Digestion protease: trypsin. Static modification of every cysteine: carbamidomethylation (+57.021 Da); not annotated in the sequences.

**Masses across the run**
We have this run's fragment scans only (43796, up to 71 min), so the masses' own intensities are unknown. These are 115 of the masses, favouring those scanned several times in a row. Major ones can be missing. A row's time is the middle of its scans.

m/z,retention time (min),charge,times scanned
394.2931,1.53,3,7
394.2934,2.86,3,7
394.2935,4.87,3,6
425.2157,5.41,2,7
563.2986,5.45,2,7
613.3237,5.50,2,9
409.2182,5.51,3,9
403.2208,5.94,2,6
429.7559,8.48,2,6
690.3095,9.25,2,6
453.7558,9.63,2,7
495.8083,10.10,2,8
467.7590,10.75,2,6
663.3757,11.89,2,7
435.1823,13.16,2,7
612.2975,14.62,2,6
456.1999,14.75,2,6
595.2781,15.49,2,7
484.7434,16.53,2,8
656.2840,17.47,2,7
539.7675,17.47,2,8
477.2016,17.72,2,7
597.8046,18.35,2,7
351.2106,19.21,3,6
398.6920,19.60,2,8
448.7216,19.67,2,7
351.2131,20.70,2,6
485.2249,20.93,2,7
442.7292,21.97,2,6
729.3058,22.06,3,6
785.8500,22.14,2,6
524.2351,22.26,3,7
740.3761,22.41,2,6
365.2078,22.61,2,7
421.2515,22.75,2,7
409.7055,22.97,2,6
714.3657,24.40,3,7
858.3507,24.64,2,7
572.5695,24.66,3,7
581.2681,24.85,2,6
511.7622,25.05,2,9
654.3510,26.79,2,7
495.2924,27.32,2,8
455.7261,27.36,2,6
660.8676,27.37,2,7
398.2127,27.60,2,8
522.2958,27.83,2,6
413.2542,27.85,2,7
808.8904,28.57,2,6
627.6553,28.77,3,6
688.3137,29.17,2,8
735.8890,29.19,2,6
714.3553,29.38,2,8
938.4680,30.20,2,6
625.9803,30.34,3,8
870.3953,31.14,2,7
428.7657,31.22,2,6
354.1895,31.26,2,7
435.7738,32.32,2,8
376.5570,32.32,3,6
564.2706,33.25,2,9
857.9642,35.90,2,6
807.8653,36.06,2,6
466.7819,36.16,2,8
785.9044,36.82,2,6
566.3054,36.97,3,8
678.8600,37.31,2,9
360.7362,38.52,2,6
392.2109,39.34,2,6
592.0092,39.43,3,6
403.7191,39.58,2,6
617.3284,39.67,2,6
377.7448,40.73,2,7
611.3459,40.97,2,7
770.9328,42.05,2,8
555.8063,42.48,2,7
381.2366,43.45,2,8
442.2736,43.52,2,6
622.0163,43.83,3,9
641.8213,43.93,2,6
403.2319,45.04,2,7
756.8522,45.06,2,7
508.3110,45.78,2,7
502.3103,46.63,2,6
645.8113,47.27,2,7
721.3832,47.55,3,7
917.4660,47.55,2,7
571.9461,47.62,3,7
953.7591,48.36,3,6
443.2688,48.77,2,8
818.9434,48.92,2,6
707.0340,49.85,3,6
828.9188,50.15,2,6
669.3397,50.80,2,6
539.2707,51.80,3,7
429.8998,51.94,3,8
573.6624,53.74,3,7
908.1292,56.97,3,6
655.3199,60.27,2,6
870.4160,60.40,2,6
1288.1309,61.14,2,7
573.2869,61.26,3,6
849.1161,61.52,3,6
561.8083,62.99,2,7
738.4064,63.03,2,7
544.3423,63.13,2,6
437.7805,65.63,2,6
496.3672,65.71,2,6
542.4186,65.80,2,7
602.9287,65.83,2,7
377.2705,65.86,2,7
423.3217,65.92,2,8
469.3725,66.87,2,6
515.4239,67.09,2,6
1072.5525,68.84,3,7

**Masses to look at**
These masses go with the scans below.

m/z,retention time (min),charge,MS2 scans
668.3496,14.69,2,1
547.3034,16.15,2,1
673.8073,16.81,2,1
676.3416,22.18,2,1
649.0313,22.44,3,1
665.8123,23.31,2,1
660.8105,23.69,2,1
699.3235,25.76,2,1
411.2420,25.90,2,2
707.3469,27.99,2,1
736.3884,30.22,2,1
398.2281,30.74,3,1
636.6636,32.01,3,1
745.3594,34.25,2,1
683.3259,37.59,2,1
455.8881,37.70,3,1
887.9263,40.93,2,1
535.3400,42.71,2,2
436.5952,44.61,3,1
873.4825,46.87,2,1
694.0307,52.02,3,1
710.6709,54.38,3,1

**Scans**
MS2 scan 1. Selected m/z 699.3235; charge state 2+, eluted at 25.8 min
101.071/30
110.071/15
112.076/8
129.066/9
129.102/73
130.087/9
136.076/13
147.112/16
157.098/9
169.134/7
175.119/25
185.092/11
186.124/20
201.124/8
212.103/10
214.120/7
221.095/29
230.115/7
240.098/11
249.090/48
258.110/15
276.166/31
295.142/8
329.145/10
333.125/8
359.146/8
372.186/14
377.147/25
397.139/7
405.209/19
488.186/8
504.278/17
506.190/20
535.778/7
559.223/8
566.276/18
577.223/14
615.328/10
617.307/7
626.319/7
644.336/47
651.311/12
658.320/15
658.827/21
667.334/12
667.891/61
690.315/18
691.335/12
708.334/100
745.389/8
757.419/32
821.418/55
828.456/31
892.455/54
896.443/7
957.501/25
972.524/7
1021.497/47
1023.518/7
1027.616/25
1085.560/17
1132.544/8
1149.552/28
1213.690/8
Interpretation: M[+15.9949]TQEALGM[+15.9949]VETR
Assignment confidence: high, 99%
Not ruled out: nothing close
Assigned peaks:
ion	m/z
imm. Q	101.071
y(1)	175.119
b(2)-CH4SO	185.092
int. TQ-H2O	212.103
a(2)	221.095
int. TQ	230.115
int. QE-H2O	240.098
b(2)	249.090
int. QE	258.110
y(2)	276.166
int. QEA	329.145
b(3)	377.147
y(3)	405.209
b(4)-H2O	488.186
y(4)	504.278
b(4)	506.190
b(5)-H2O	559.223
y(10)-H2O++	566.276
b(5)	577.223
y(6)-CH4SO	644.336
y(5)	651.311
b(6)	690.315
y(6)	708.334
y(7)-CH4SO	757.419
y(7)	821.418
y(8)-CH4SO	828.456
y(8)	892.455
y(9)-CH4SO	957.501
y(9)	1021.497
y(10)-CH4SO	1085.560
y(10)	1149.552

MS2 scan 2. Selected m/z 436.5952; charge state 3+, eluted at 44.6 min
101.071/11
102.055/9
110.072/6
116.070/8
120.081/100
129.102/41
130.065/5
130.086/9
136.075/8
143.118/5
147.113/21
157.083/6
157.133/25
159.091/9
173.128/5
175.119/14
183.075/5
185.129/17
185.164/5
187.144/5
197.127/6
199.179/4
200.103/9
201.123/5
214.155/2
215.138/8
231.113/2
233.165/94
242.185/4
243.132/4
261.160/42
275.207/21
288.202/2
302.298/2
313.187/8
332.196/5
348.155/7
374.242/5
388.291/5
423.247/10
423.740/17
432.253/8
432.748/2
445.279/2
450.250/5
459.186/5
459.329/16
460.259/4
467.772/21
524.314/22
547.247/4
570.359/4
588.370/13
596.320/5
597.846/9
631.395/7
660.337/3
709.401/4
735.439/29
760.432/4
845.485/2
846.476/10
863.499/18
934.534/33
Interpretation: IFLAQFEAIKK
Assignment confidence: high, 99%
Not ruled out: nothing close
Assigned peaks:
ion	m/z
imm. Q	101.071
imm. E	102.055
imm. F	120.081
y(1)-H2O	129.102
y(1)-NH3	130.086
y(1)	147.113
int. LA-CO	157.133
int. LA	185.129
int. AQ	200.103
a(2)	233.165
int. IK	242.185
b(2)	261.160
y(2)	275.207
int. LAQ	313.187
int. FLA	332.196
int. FEA	348.155
b(3)	374.242
y(3)	388.291
y(7)-H2O++	423.247
y(7)-NH3++	423.740
y(7)++	432.253
b(4)	445.279
y(4)	459.329
y(8)++	467.772
y(9)++	524.314
y(5)-H2O	570.359
y(5)	588.370
y(10)++	597.846
y(6)	735.439
y(7)-H2O	845.485
y(7)-NH3	846.476
y(7)	863.499
y(8)	934.534

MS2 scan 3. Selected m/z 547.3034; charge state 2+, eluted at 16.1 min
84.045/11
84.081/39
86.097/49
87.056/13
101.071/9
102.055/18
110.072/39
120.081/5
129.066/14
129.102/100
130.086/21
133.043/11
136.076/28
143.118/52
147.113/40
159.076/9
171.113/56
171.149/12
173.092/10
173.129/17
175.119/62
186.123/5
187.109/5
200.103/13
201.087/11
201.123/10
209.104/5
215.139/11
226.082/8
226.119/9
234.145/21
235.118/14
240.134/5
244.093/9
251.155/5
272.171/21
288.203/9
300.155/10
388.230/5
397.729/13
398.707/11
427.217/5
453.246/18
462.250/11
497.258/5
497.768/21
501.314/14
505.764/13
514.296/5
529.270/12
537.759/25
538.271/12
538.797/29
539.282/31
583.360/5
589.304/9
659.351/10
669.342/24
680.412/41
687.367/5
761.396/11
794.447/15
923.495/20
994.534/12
Interpretation: VAENPHLVSK
Assignment confidence: high, 99%
Not ruled out: nothing close
Assigned peaks:
ion	m/z
imm. E-H2O	84.045
imm. K-NH3	84.081
imm. L/I	86.097
imm. N	87.056
imm. E	102.055
imm. H	110.072
y(1)-H2O	129.102
y(1)-NH3	130.086
a(2)	143.118
y(1)	147.113
b(2)	171.113
int. AE-CO	173.092
int. VS	187.109
int. AE	201.087
int. EN-H2O	226.082
y(2)	234.145
int. PH	235.118
int. EN	244.093
b(3)	300.155
y(7)++	397.729
y(8)-H2O++	453.246
y(8)++	462.250
y(9)++	497.768
precursor-NH3++	538.797
y(5)	583.360
y(6)	680.412
b(7)	761.396
y(7)	794.447
y(8)	923.495
y(9)	994.534

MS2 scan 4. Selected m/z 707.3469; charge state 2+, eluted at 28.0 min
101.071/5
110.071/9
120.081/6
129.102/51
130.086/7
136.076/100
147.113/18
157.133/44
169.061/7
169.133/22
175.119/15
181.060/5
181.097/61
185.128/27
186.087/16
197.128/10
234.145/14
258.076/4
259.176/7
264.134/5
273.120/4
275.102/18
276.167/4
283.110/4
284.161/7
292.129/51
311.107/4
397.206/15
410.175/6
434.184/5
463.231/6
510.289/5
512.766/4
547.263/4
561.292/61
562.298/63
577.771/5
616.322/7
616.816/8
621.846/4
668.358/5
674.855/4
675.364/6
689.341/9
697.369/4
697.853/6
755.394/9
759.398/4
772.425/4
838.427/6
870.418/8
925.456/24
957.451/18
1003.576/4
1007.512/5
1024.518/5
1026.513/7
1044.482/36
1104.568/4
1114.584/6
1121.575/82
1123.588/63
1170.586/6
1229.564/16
Interpretation: ALGQSSDSSALYSK
Assignment confidence: high, 99%
Not ruled out: nothing close
Assigned peaks:
ion	m/z
imm. Q	101.071
y(1)-H2O	129.102
y(1)-NH3	130.086
imm. Y	136.076
y(1)	147.113
a(2)	157.133
b(2)	185.128
y(2)	234.145
int. GQS	273.120
y(3)	397.206
y(4)	510.289
y(11)-H2O++	577.771
y(6)	668.358
y(7)	755.394
y(8)	870.418
y(9)	957.451
y(10)	1044.482
y(12)	1229.564

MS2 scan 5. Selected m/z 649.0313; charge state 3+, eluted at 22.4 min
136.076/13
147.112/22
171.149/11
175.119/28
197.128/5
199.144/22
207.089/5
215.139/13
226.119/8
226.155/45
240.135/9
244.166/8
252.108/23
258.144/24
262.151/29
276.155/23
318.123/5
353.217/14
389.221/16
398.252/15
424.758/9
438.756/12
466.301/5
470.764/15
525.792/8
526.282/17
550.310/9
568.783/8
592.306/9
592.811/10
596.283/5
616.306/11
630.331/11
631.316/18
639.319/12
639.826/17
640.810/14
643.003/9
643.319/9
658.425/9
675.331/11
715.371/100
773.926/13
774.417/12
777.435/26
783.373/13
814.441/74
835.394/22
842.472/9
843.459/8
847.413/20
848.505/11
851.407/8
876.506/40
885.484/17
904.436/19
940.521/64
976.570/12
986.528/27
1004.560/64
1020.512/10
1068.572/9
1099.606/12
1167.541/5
Interpretation: AGIRPPQGVQPKPVQESR picked at isotope +1
Assignment confidence: fairly high, 90%
Not ruled out: nothing close
Assigned peaks:
ion	m/z
y(1)	175.119
int. PV	197.128
int. PQ	226.119
int. PK	226.155
y(2)	262.151
b(8)++	389.221
b(4)	398.252
b(9)++	438.756
y(8)++	470.764
y(9)-H2O++	525.792
y(9)-NH3++	526.282
y(6)	715.371
y(14)++	773.926
b(8)	777.435
y(7)	843.459
a(9)	848.505
b(9)	876.506
b(17)++	885.484
y(8)	940.521
a(10)	976.570
b(10)	1004.560
y(9)	1068.572

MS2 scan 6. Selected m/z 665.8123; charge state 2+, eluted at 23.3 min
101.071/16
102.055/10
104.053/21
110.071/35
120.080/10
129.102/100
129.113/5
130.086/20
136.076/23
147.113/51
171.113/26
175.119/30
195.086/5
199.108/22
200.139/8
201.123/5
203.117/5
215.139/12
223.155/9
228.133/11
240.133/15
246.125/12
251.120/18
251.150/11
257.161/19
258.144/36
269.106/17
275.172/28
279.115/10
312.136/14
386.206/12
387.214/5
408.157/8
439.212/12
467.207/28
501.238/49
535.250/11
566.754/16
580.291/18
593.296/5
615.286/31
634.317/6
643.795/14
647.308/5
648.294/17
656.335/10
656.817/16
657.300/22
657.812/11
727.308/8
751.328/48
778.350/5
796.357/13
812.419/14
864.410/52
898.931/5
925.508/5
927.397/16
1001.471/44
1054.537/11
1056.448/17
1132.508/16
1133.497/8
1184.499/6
Interpretation: TPMHISEMEQK
Assignment confidence: high, 99%
Not ruled out: nothing close
Assigned peaks:
ion	m/z
imm. Q	101.071
imm. E	102.055
imm. M	104.053
imm. H	110.071
y(1)-H2O	129.102
y(1)-NH3	130.086
y(1)	147.113
a(2)	171.113
b(2)	199.108
int. IS	201.123
int. HI-CO	223.155
int. HI	251.150
y(2)-H2O	257.161
y(2)-NH3	258.144
int. MH	269.106
y(2)	275.172
b(3)-H2O	312.136
y(3)-H2O	386.206
a(4)	439.212
b(4)	467.207
y(8)++	501.238
y(4)	535.250
y(9)++	566.754
b(5)	580.291
y(10)++	615.286
precursor-NH3++	657.300
y(6)	751.328
b(7)-H2O	778.350
b(7)	796.357
y(7)	864.410
b(8)	927.397
y(8)	1001.471
b(9)	1056.448
y(9)	1132.508
b(10)	1184.499

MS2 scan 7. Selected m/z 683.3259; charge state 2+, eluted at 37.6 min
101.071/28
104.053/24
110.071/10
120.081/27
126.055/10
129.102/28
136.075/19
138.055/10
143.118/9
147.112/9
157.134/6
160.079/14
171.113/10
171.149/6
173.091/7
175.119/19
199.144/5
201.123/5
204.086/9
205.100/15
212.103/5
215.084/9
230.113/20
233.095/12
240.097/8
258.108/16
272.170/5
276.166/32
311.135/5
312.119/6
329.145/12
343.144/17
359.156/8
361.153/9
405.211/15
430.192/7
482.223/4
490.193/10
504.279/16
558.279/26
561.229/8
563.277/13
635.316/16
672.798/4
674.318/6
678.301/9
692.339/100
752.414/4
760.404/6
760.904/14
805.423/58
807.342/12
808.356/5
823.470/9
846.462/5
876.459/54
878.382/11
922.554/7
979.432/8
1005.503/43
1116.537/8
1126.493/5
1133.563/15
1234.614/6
Relative to scan 1, this peptide measures about 32.00 Da lighter. Shared peaks include that scan's y(1), y(2), y(3) and y(4).
Interpretation: MTQEALGMVETR
Assignment confidence: high, 99%
Not ruled out: nothing close
Assigned peaks:
ion	m/z
imm. Q	101.071
imm. M	104.053
int. LG-CO	143.118
int. LG	171.113
y(1)	175.119
a(2)	205.100
int. TQ-H2O	212.103
b(2)-H2O	215.084
int. TQ	230.113
b(2)	233.095
int. QE-H2O	240.097
int. QE	258.108
y(2)	276.166
int. QEA-H2O	311.135
int. QEA	329.145
b(3)-H2O	343.144
int. TQE	359.156
b(3)	361.153
y(3)	405.211
int. TQEA	430.192
b(4)	490.193
y(4)	504.279
y(10)-H2O++	558.279
b(5)	561.229
y(5)	635.316
b(6)	674.318
y(6)	692.339
y(7)	805.423
y(8)	876.459
y(9)	1005.503
y(10)-NH3	1116.537
y(10)	1133.563
y(11)	1234.614

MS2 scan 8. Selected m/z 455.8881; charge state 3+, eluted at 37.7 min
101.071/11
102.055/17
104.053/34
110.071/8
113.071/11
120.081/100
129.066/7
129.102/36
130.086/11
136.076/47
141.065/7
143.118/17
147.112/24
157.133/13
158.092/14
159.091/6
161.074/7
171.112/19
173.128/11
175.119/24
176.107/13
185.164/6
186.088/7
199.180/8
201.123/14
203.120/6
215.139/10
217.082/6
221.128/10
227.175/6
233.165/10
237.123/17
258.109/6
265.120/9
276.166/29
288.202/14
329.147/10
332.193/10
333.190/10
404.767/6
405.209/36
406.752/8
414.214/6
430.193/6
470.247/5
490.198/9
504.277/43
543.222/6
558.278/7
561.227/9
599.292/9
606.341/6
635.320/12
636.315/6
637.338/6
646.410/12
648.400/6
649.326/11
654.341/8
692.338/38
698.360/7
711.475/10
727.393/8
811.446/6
Same neutral mass as scan 7, at another charge and at about the same time. The peaks in common include scan 7's b(4), y(1), y(2), y(3), y(4), y(5) and y(6).
Interpretation: MTQEALGMVETR
Assignment confidence: high, 99%
Not ruled out: nothing close
Assigned peaks:
ion	m/z
imm. Q	101.071
imm. E	102.055
imm. M	104.053
y(1)-NH3	158.092
y(1)	175.119
y(2)	276.166
int. QEA	329.147
y(3)	405.209
int. TQEA	430.193
b(4)	490.198
y(4)	504.277
b(5)-H2O	543.222
y(10)-H2O++	558.278
y(5)	635.320
y(6)	692.338

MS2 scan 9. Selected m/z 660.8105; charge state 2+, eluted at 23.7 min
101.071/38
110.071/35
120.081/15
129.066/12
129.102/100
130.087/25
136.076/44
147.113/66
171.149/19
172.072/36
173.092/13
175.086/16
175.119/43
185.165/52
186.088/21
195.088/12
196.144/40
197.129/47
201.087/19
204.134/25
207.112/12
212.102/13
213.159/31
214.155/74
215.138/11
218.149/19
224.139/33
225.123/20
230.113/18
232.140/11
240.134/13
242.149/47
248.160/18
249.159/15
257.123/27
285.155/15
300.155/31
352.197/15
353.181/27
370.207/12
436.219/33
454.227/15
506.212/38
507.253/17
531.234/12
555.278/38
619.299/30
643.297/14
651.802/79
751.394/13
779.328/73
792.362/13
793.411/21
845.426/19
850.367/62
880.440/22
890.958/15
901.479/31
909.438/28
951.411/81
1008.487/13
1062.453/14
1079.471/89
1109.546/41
Interpretation: QIQTACINCGR
Assignment confidence: high, 99%
Not ruled out: nothing close
Assigned peaks:
ion	m/z
a(1)	101.071
int. TA	173.092
y(1)	175.119
int. QT-H2O	212.102
a(2)	214.155
b(2)-H2O	224.139
b(2)-NH3	225.123
int. QT	230.113
y(2)	232.140
b(2)	242.149
b(3)-H2O	352.197
b(3)-NH3	353.181
b(3)	370.207
b(4)-NH3	454.227
y(4)	506.212
y(9)-H2O++	531.234
y(5)	619.299
precursor-H2O++	651.802
y(6)	779.328
y(7)	850.367
y(8)	951.411
y(9)-NH3	1062.453
y(9)	1079.471

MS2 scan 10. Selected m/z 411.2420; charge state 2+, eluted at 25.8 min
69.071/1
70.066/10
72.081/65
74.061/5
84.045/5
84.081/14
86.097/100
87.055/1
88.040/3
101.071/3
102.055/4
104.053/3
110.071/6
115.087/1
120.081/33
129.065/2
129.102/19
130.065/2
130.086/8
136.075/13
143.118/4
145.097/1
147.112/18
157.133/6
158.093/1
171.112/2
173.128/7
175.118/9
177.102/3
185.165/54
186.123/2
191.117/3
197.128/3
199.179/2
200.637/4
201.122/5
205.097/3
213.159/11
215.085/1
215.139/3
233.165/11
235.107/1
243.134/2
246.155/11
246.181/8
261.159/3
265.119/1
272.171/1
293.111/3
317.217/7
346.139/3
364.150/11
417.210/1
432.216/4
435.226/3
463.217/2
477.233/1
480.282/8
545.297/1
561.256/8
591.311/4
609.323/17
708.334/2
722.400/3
Interpretation: VIEYAVK
Assignment confidence: high, 99%
Not ruled out: nothing close
Assigned peaks:
ion	m/z
imm. V	72.081
imm. E-H2O	84.045
imm. K-NH3	84.081
imm. L/I	86.097
imm. E	102.055
y(1)-H2O	129.102
y(1)-NH3	130.086
imm. Y	136.075
int. AV-CO	143.118
y(1)	147.112
int. AV	171.112
a(2)	185.165
b(2)	213.159
int. IE-CO	215.139
int. YA	235.107
int. IE	243.134
y(2)	246.181
int. EY-CO	265.119
int. EY	293.111
y(3)	317.217
int. EYA-H2O	346.139
int. EYA	364.150
int. EYAV	463.217
int. IEYA	477.233
y(4)	480.282
y(5)-H2O	591.311
y(5)	609.323
y(6)	722.400

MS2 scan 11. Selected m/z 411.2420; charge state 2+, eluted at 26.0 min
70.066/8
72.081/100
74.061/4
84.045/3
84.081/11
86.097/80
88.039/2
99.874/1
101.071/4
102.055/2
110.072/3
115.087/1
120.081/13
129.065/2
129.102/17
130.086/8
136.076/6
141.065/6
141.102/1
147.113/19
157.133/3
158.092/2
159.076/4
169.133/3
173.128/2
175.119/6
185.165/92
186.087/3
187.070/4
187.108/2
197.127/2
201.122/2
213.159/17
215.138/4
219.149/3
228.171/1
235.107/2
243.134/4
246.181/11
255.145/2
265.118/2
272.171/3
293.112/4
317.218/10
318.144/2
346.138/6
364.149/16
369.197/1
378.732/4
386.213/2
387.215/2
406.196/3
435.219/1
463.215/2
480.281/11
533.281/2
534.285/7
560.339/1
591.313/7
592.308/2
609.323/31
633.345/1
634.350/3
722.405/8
Same precursor as scan 10 and at about the same time. Recurring here: that scan's b(2), y(1), y(2), y(3), y(4), y(5) and y(6).
Interpretation: VIEYAVK
Assignment confidence: high, 99%
Not ruled out: nothing close
Assigned peaks:
ion	m/z
imm. V	72.081
imm. E-H2O	84.045
imm. K-NH3	84.081
imm. L/I	86.097
imm. E	102.055
y(1)-H2O	129.102
y(1)-NH3	130.086
imm. Y	136.076
y(1)	147.113
a(2)	185.165
b(2)	213.159
int. IE-CO	215.138
y(2)-H2O	228.171
int. YA	235.107
int. IE	243.134
y(2)	246.181
int. EY-CO	265.118
int. EY	293.112
y(3)	317.218
int. EYA-H2O	346.138
int. EYA	364.149
int. IEY	406.196
int. EYAV	463.215
y(4)	480.281
y(5)-H2O	591.313
y(5)	609.323
y(6)	722.405

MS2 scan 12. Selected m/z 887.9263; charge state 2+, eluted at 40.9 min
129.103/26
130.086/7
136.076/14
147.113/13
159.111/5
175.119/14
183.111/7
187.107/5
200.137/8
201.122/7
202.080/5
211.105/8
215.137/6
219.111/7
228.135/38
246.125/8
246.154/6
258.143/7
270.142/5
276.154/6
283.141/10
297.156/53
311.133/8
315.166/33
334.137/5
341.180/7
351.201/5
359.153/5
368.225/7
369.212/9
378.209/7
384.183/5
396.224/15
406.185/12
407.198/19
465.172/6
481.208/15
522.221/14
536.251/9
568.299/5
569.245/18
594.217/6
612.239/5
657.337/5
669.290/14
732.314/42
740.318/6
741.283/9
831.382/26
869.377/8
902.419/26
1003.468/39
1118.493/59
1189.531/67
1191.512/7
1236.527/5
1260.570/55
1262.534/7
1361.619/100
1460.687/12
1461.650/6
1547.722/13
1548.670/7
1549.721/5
Interpretation: no peptide assigned

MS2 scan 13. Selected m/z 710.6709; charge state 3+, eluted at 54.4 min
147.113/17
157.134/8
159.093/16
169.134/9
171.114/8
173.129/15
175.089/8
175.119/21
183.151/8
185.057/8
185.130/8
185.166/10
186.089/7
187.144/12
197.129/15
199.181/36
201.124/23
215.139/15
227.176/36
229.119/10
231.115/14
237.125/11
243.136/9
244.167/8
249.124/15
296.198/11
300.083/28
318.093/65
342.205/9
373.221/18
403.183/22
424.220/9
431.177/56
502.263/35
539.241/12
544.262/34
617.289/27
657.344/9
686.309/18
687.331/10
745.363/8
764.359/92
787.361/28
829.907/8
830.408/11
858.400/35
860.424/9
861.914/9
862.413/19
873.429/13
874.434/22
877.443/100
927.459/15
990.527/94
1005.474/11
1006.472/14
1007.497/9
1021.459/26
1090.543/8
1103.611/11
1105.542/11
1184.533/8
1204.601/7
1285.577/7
Interpretation: LLMNSDAVTYYATFDNYK picked at isotope +1
Assignment confidence: high, 99%
Not ruled out: nothing close
Assigned peaks:
ion	m/z
y(1)	147.113
a(2)	199.181
b(2)	227.176
y(3)	424.220
y(4)	539.241
y(5)	686.309
b(7)	745.363
y(6)	787.361
y(7)	858.400
b(9)-H2O	927.459
y(8)	1021.459
b(10)-H2O	1090.543
y(9)	1184.533
y(10)	1285.577

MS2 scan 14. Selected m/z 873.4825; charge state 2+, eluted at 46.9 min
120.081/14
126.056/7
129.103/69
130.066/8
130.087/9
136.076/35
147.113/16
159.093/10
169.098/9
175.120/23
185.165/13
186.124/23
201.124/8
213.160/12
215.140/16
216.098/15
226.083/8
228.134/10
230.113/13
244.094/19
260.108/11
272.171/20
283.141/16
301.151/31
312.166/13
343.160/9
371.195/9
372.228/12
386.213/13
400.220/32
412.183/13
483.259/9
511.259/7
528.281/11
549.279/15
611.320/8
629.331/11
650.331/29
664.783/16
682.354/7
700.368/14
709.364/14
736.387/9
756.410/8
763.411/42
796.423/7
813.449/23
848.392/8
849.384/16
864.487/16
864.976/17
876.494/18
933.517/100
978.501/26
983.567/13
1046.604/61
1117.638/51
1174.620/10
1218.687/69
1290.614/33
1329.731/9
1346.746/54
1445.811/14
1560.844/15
Interpretation: GKDVQTALGILTYNPR
Assignment confidence: high, 99%
Not ruled out: nothing close
Assigned peaks:
ion	m/z
imm. Y	136.076
b(2)-NH3	169.098
y(1)	175.120
b(2)	186.124
int. LT	215.140
int. VQ	228.134
int. QT	230.113
y(2)	272.171
b(3)-H2O	283.141
b(3)	301.151
int. DVQ	343.160
y(3)	386.213
b(4)	400.220
b(5)	528.281
y(4)	549.279
b(6)-H2O	611.320
b(6)	629.331
y(5)	650.331
b(7)-H2O	682.354
b(7)	700.368
y(6)	763.411
b(8)-NH3	796.423
b(8)	813.449
precursor-H2O++	864.487
precursor-NH3++	864.976
y(7)	876.494
y(8)	933.517
y(9)	1046.604
y(10)	1117.638
y(11)	1218.687
y(12)-NH3	1329.731
y(12)	1346.746
y(13)	1445.811
y(14)	1560.844

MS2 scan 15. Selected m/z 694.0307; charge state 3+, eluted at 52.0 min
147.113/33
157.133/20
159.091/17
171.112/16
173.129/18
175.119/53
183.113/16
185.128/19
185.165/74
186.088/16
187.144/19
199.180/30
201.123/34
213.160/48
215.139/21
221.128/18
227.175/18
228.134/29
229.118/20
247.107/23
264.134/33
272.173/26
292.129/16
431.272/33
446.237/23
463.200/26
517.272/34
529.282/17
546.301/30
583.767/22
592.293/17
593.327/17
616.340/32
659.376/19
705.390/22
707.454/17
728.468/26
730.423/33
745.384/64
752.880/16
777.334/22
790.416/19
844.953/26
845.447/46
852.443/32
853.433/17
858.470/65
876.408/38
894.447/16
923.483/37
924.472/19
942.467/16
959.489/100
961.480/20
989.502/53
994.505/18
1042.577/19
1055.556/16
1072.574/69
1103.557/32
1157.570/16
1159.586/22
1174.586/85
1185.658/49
Interpretation: QYVTDTSVILNDALDAGKR picked at isotope +1
Assignment confidence: high, 99%
Not ruled out: nothing close
Assigned peaks:
ion	m/z
y(1)	175.119
a(2)	264.134
b(2)	292.129
y(4)	431.272
y(5)	546.301
y(11)++	593.327
y(7)	730.423
b(7)-H2O	777.334
y(8)	845.447
b(8)-H2O	876.408
y(9)-NH3	942.467
y(9)	959.489
b(9)-H2O	989.502
y(10)-NH3	1055.556
y(10)	1072.574
b(10)-NH3	1103.557
y(11)	1185.658

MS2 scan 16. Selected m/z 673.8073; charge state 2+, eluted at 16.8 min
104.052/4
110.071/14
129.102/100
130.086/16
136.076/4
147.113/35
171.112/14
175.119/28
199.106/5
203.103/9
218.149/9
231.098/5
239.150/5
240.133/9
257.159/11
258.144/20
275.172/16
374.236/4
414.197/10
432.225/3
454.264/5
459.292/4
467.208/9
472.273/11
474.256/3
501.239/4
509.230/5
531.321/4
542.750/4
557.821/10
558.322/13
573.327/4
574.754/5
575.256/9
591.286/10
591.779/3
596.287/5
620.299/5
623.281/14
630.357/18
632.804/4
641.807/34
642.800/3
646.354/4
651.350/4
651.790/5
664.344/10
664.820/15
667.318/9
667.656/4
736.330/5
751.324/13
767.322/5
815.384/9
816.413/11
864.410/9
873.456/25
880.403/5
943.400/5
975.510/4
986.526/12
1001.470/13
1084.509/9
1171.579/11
Against scan 6, the neutral mass is about 15.99 Da heavier. Shared peaks include scan 6's b(2), y(1), y(2), y(6), y(7), y(8) and y(8)++. Shifted by that mass, divided by the ion's charge: that scan's b(5) to 596.287, b(8) to 943.400, y(9)++ to 574.754, y(10)++ to 623.281.
Interpretation: TPM[+15.9949]HISEMEQK
Assignment confidence: fairly high, 95%
Not ruled out: nothing close
Assigned peaks:
ion	m/z
imm. M	104.052
imm. H	110.071
y(1)-H2O	129.102
y(1)-NH3	130.086
y(1)	147.113
a(2)	171.112
b(2)	199.106
y(2)-H2O	257.159
y(2)-NH3	258.144
y(2)	275.172
y(8)++	501.239
y(9)++	574.754
y(10)-CH4SO++	591.286
b(5)	596.287
y(10)++	623.281
precursor-CH4SO++	641.807
y(6)	751.324
y(7)	864.410
b(8)	943.400
y(8)	1001.470
y(9)-CH4SO	1084.509
Likely also present: VRDLTDDEVKR (2+, m/z 673.36): y(1) 175.119, y(4) 531.321, y(5) 646.354, b(7) 815.384, y(8) 975.510

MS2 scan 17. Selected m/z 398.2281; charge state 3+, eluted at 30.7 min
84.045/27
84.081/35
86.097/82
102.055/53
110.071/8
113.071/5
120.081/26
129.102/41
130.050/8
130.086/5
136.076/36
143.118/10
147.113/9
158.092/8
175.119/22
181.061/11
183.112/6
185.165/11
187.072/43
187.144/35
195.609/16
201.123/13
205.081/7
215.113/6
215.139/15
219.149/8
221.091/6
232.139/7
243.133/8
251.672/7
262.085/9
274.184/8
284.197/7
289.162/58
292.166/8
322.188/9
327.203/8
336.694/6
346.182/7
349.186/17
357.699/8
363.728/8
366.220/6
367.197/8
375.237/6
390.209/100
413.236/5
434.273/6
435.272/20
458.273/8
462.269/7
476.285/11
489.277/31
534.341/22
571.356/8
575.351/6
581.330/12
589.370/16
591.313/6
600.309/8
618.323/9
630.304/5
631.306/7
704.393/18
Interpretation: YKGILEVTGGR
Assignment confidence: high, 98%
Not ruled out: nothing close
Assigned peaks:
ion	m/z
imm. E-H2O	84.045
imm. K-NH3	84.081
imm. L/I	86.097
imm. E	102.055
imm. Y	136.076
y(1)-NH3	158.092
y(1)	175.119
int. VT-H2O	183.112
y(4)++	195.609
int. VT	201.123
y(2)-NH3	215.113
int. LE-CO	215.139
y(2)	232.139
int. LE	243.133
int. GIL	284.197
y(3)	289.162
b(2)	292.166
b(3)	349.186
y(4)	390.209
int. GILE	413.236
a(4)	434.273
b(4)	462.269
y(5)	489.277
b(5)	575.351
y(6)-H2O	600.309
y(6)	618.323
b(6)	704.393

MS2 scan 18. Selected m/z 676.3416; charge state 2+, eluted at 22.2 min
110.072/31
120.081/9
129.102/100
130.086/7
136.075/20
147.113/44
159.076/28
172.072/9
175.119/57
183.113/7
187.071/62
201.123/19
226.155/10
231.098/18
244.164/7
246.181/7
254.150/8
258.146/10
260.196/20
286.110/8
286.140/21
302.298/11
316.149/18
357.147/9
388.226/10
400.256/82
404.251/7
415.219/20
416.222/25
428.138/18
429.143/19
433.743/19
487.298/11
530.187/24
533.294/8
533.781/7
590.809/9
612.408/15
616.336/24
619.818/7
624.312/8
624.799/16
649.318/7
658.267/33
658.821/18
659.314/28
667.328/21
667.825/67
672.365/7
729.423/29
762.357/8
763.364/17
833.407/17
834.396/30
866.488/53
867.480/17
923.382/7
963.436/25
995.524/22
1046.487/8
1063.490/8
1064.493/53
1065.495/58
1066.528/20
Interpretation: NGNAEHLENVVR
Assignment confidence: high, 99%
Not ruled out: nothing close
Assigned peaks:
ion	m/z
imm. H	110.072
b(2)	172.072
y(1)	175.119
b(3)	286.110
b(4)	357.147
y(7)++	433.743
y(4)	487.298
y(9)++	533.781
y(10)++	590.809
y(5)	616.336
precursor-H2O++	667.328
precursor-NH3++	667.825
y(6)	729.423
y(7)	866.488
y(8)	995.524

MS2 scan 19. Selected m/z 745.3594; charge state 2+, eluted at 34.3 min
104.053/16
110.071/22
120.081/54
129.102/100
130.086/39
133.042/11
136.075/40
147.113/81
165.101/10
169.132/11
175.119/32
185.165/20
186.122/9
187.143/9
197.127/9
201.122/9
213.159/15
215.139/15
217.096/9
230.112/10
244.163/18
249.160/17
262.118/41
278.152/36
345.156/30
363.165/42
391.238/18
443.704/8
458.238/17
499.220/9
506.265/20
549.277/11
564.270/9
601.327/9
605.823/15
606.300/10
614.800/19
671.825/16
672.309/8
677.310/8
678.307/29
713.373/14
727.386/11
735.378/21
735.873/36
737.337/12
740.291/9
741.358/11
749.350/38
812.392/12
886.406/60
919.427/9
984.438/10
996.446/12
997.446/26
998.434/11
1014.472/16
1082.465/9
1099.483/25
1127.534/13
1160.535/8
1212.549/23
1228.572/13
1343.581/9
Interpretation: FNTLQHAGDDLMK
Assignment confidence: high, 99%
Not ruled out: nothing close
Assigned peaks:
ion	m/z
imm. M	104.053
imm. H	110.071
imm. F	120.081
y(1)-H2O	129.102
y(1)-NH3	130.086
y(1)	147.113
int. TL-CO	187.143
int. TL-H2O	197.127
int. TL	215.139
b(2)	262.118
y(2)	278.152
b(3)-H2O	345.156
b(3)	363.165
y(3)	391.238
y(8)++	443.704
b(4)-H2O	458.238
y(9)-NH3++	499.220
y(4)	506.265
y(10)++	564.270
y(11)-NH3++	606.300
y(11)++	614.800
y(12)++	671.825
b(12)++	672.309
y(6)	678.307
a(6)	713.373
b(6)	741.358
y(7)	749.350
b(7)	812.392
y(8)	886.406
b(9)	984.438
y(9)-H2O	996.446
y(9)-NH3	997.446
y(9)	1014.472
b(10)-NH3	1082.465
b(10)	1099.483
y(10)	1127.534
b(11)	1212.549
b(12)	1343.581

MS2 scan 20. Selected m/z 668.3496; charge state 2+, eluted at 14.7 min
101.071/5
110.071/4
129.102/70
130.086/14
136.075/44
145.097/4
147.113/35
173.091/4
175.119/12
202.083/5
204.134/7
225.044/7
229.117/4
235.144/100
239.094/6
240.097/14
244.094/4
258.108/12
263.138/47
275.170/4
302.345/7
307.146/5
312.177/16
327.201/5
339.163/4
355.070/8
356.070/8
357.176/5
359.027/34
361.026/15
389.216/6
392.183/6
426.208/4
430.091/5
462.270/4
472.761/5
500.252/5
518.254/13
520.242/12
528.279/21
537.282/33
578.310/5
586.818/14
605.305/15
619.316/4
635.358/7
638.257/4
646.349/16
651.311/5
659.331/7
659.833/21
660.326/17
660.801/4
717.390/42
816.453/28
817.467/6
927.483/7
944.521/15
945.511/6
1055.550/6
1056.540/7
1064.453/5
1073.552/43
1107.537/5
Interpretation: YVEQVAKENGAK
Assignment confidence: high, 99%
Not ruled out: nothing close
Assigned peaks:
ion	m/z
imm. Q	101.071
y(1)-H2O	129.102
y(1)-NH3	130.086
imm. Y	136.075
y(1)	147.113
int. VE	229.117
a(2)	235.144
int. EQ-H2O	240.097
int. EN	244.094
int. EQ	258.108
b(2)	263.138
y(3)	275.170
int. VEQ	357.176
y(4)	389.216
b(3)	392.183
y(9)++	472.761
y(5)-H2O	500.252
y(5)	518.254
b(4)	520.242
y(10)-H2O++	528.279
y(10)++	537.282
y(11)-NH3++	578.310
y(11)++	586.818
b(5)	619.316
y(6)	646.349
precursor-H2O++	659.331
precursor-NH3++	659.833
y(7)	717.390
y(8)	816.453
y(9)-NH3	927.483
y(9)	944.521
y(10)-H2O	1055.550
y(10)-NH3	1056.540
y(10)	1073.552

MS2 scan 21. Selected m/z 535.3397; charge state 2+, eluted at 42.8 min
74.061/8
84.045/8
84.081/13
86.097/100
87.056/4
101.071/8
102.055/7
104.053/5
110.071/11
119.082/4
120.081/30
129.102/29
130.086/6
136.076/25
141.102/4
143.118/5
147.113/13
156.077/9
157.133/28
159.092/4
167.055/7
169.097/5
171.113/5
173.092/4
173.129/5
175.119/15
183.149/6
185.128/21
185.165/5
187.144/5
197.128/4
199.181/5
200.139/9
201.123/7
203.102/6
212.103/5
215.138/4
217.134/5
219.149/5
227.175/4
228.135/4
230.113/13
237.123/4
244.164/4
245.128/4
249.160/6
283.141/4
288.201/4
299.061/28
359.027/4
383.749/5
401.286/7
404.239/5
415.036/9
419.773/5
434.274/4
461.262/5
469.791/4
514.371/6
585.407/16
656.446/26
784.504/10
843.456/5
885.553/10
Interpretation: LATQAAILLR
Assignment confidence: high, 99%
Not ruled out: nothing close
Assigned peaks:
ion	m/z
imm. T	74.061
imm. Q-NH3	84.045
imm. L/I	86.097
imm. Q	101.071
a(2)	157.133
y(1)	175.119
b(2)	185.128
y(2)	288.201
y(3)	401.286
y(8)-H2O++	434.274
y(9)-H2O++	469.791
y(4)	514.371
y(5)	585.407
y(6)	656.446
y(7)	784.504
y(8)	885.553

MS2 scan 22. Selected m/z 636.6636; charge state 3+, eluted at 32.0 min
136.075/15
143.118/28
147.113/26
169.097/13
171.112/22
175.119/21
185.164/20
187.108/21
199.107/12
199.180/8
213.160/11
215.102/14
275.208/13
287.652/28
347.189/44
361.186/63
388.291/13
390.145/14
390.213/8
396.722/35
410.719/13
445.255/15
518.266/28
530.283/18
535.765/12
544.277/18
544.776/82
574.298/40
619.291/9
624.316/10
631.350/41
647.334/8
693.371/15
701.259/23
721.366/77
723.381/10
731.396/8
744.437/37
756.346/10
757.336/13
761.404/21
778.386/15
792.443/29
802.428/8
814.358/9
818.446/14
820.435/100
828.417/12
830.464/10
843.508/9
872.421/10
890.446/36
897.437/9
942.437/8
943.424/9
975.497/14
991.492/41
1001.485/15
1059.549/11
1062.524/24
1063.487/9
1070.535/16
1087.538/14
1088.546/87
Interpretation: PPLHEFVPTEEEDIKK
Assignment confidence: high, 99%
Not ruled out: nothing close
Assigned peaks:
ion	m/z
y(1)	147.113
int. PT-CO	171.112
int. PT	199.107
y(2)	275.208
b(5)++	287.652
b(6)++	361.186
y(3)	388.291
b(7)++	410.719
b(4)	445.255
y(9)++	544.776
b(5)	574.298
int. PLHEF	624.316
a(6)	693.371
int. PTEEED	701.259
b(6)	721.366
int. PLHEFV	723.381
y(6)	761.404
a(7)	792.443
b(7)-H2O	802.428
b(7)	820.435
y(7)	890.446
y(8)	991.492
y(9)-H2O	1070.535
y(9)	1088.546

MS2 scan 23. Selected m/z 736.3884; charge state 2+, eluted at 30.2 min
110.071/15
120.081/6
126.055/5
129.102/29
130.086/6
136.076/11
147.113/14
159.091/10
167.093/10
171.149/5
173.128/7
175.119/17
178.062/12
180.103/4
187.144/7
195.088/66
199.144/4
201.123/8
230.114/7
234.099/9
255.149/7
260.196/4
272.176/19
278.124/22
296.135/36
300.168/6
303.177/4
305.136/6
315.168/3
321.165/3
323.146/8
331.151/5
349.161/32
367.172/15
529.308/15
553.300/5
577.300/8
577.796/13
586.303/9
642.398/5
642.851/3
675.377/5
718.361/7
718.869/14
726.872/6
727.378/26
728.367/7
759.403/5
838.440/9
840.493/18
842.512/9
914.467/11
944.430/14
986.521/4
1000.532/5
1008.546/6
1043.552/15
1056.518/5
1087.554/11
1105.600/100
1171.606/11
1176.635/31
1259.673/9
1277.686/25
Interpretation: GHTAPGLYSTLAQR
Assignment confidence: high, 99%
Not ruled out: nothing close
Assigned peaks:
ion	m/z
imm. H	110.071
imm. Y	136.076
a(2)	167.093
y(1)	175.119
b(2)	195.088
b(3)-H2O	278.124
b(3)	296.135
y(2)	303.177
b(4)-H2O	349.161
b(4)	367.172
y(10)++	553.300
y(6)	675.377
precursor-H2O++	727.378
y(7)	838.440
y(9)	1008.546
y(10)	1105.600
y(11)	1176.635
y(12)-H2O	1259.673
y(12)	1277.686
Likely also present: WLQGSQELPREK (2+, m/z 735.89): y(1) 147.113, y(4) 529.308, y(5) 642.398, y(8) 986.521, y(9) 1043.552, y(10) 1171.606

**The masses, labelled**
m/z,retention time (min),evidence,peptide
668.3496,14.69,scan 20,YVEQVAKENGAK
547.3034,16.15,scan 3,VAENPHLVSK
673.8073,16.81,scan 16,TPM[+15.9949]HISEMEQK
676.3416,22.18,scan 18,NGNAEHLENVVR
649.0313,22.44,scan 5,AGIRPPQGVQPKPVQESR picked at isotope +1
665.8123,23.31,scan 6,TPMHISEMEQK
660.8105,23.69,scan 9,QIQTACINCGR
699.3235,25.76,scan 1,M[+15.9949]TQEALGM[+15.9949]VETR
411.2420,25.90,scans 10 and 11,VIEYAVK
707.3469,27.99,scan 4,ALGQSSDSSALYSK
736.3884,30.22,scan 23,GHTAPGLYSTLAQR
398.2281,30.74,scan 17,YKGILEVTGGR
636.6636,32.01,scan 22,PPLHEFVPTEEEDIKK
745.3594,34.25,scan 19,FNTLQHAGDDLMK
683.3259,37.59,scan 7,MTQEALGMVETR
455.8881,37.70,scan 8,MTQEALGMVETR
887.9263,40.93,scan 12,unlabelled
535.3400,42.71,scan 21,LATQAAILLR
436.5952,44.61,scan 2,IFLAQFEAIKK
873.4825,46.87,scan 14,GKDVQTALGILTYNPR
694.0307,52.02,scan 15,QYVTDTSVILNDALDAGKR picked at isotope +1
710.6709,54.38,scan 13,LLMNSDAVTYYATFDNYK picked at isotope +1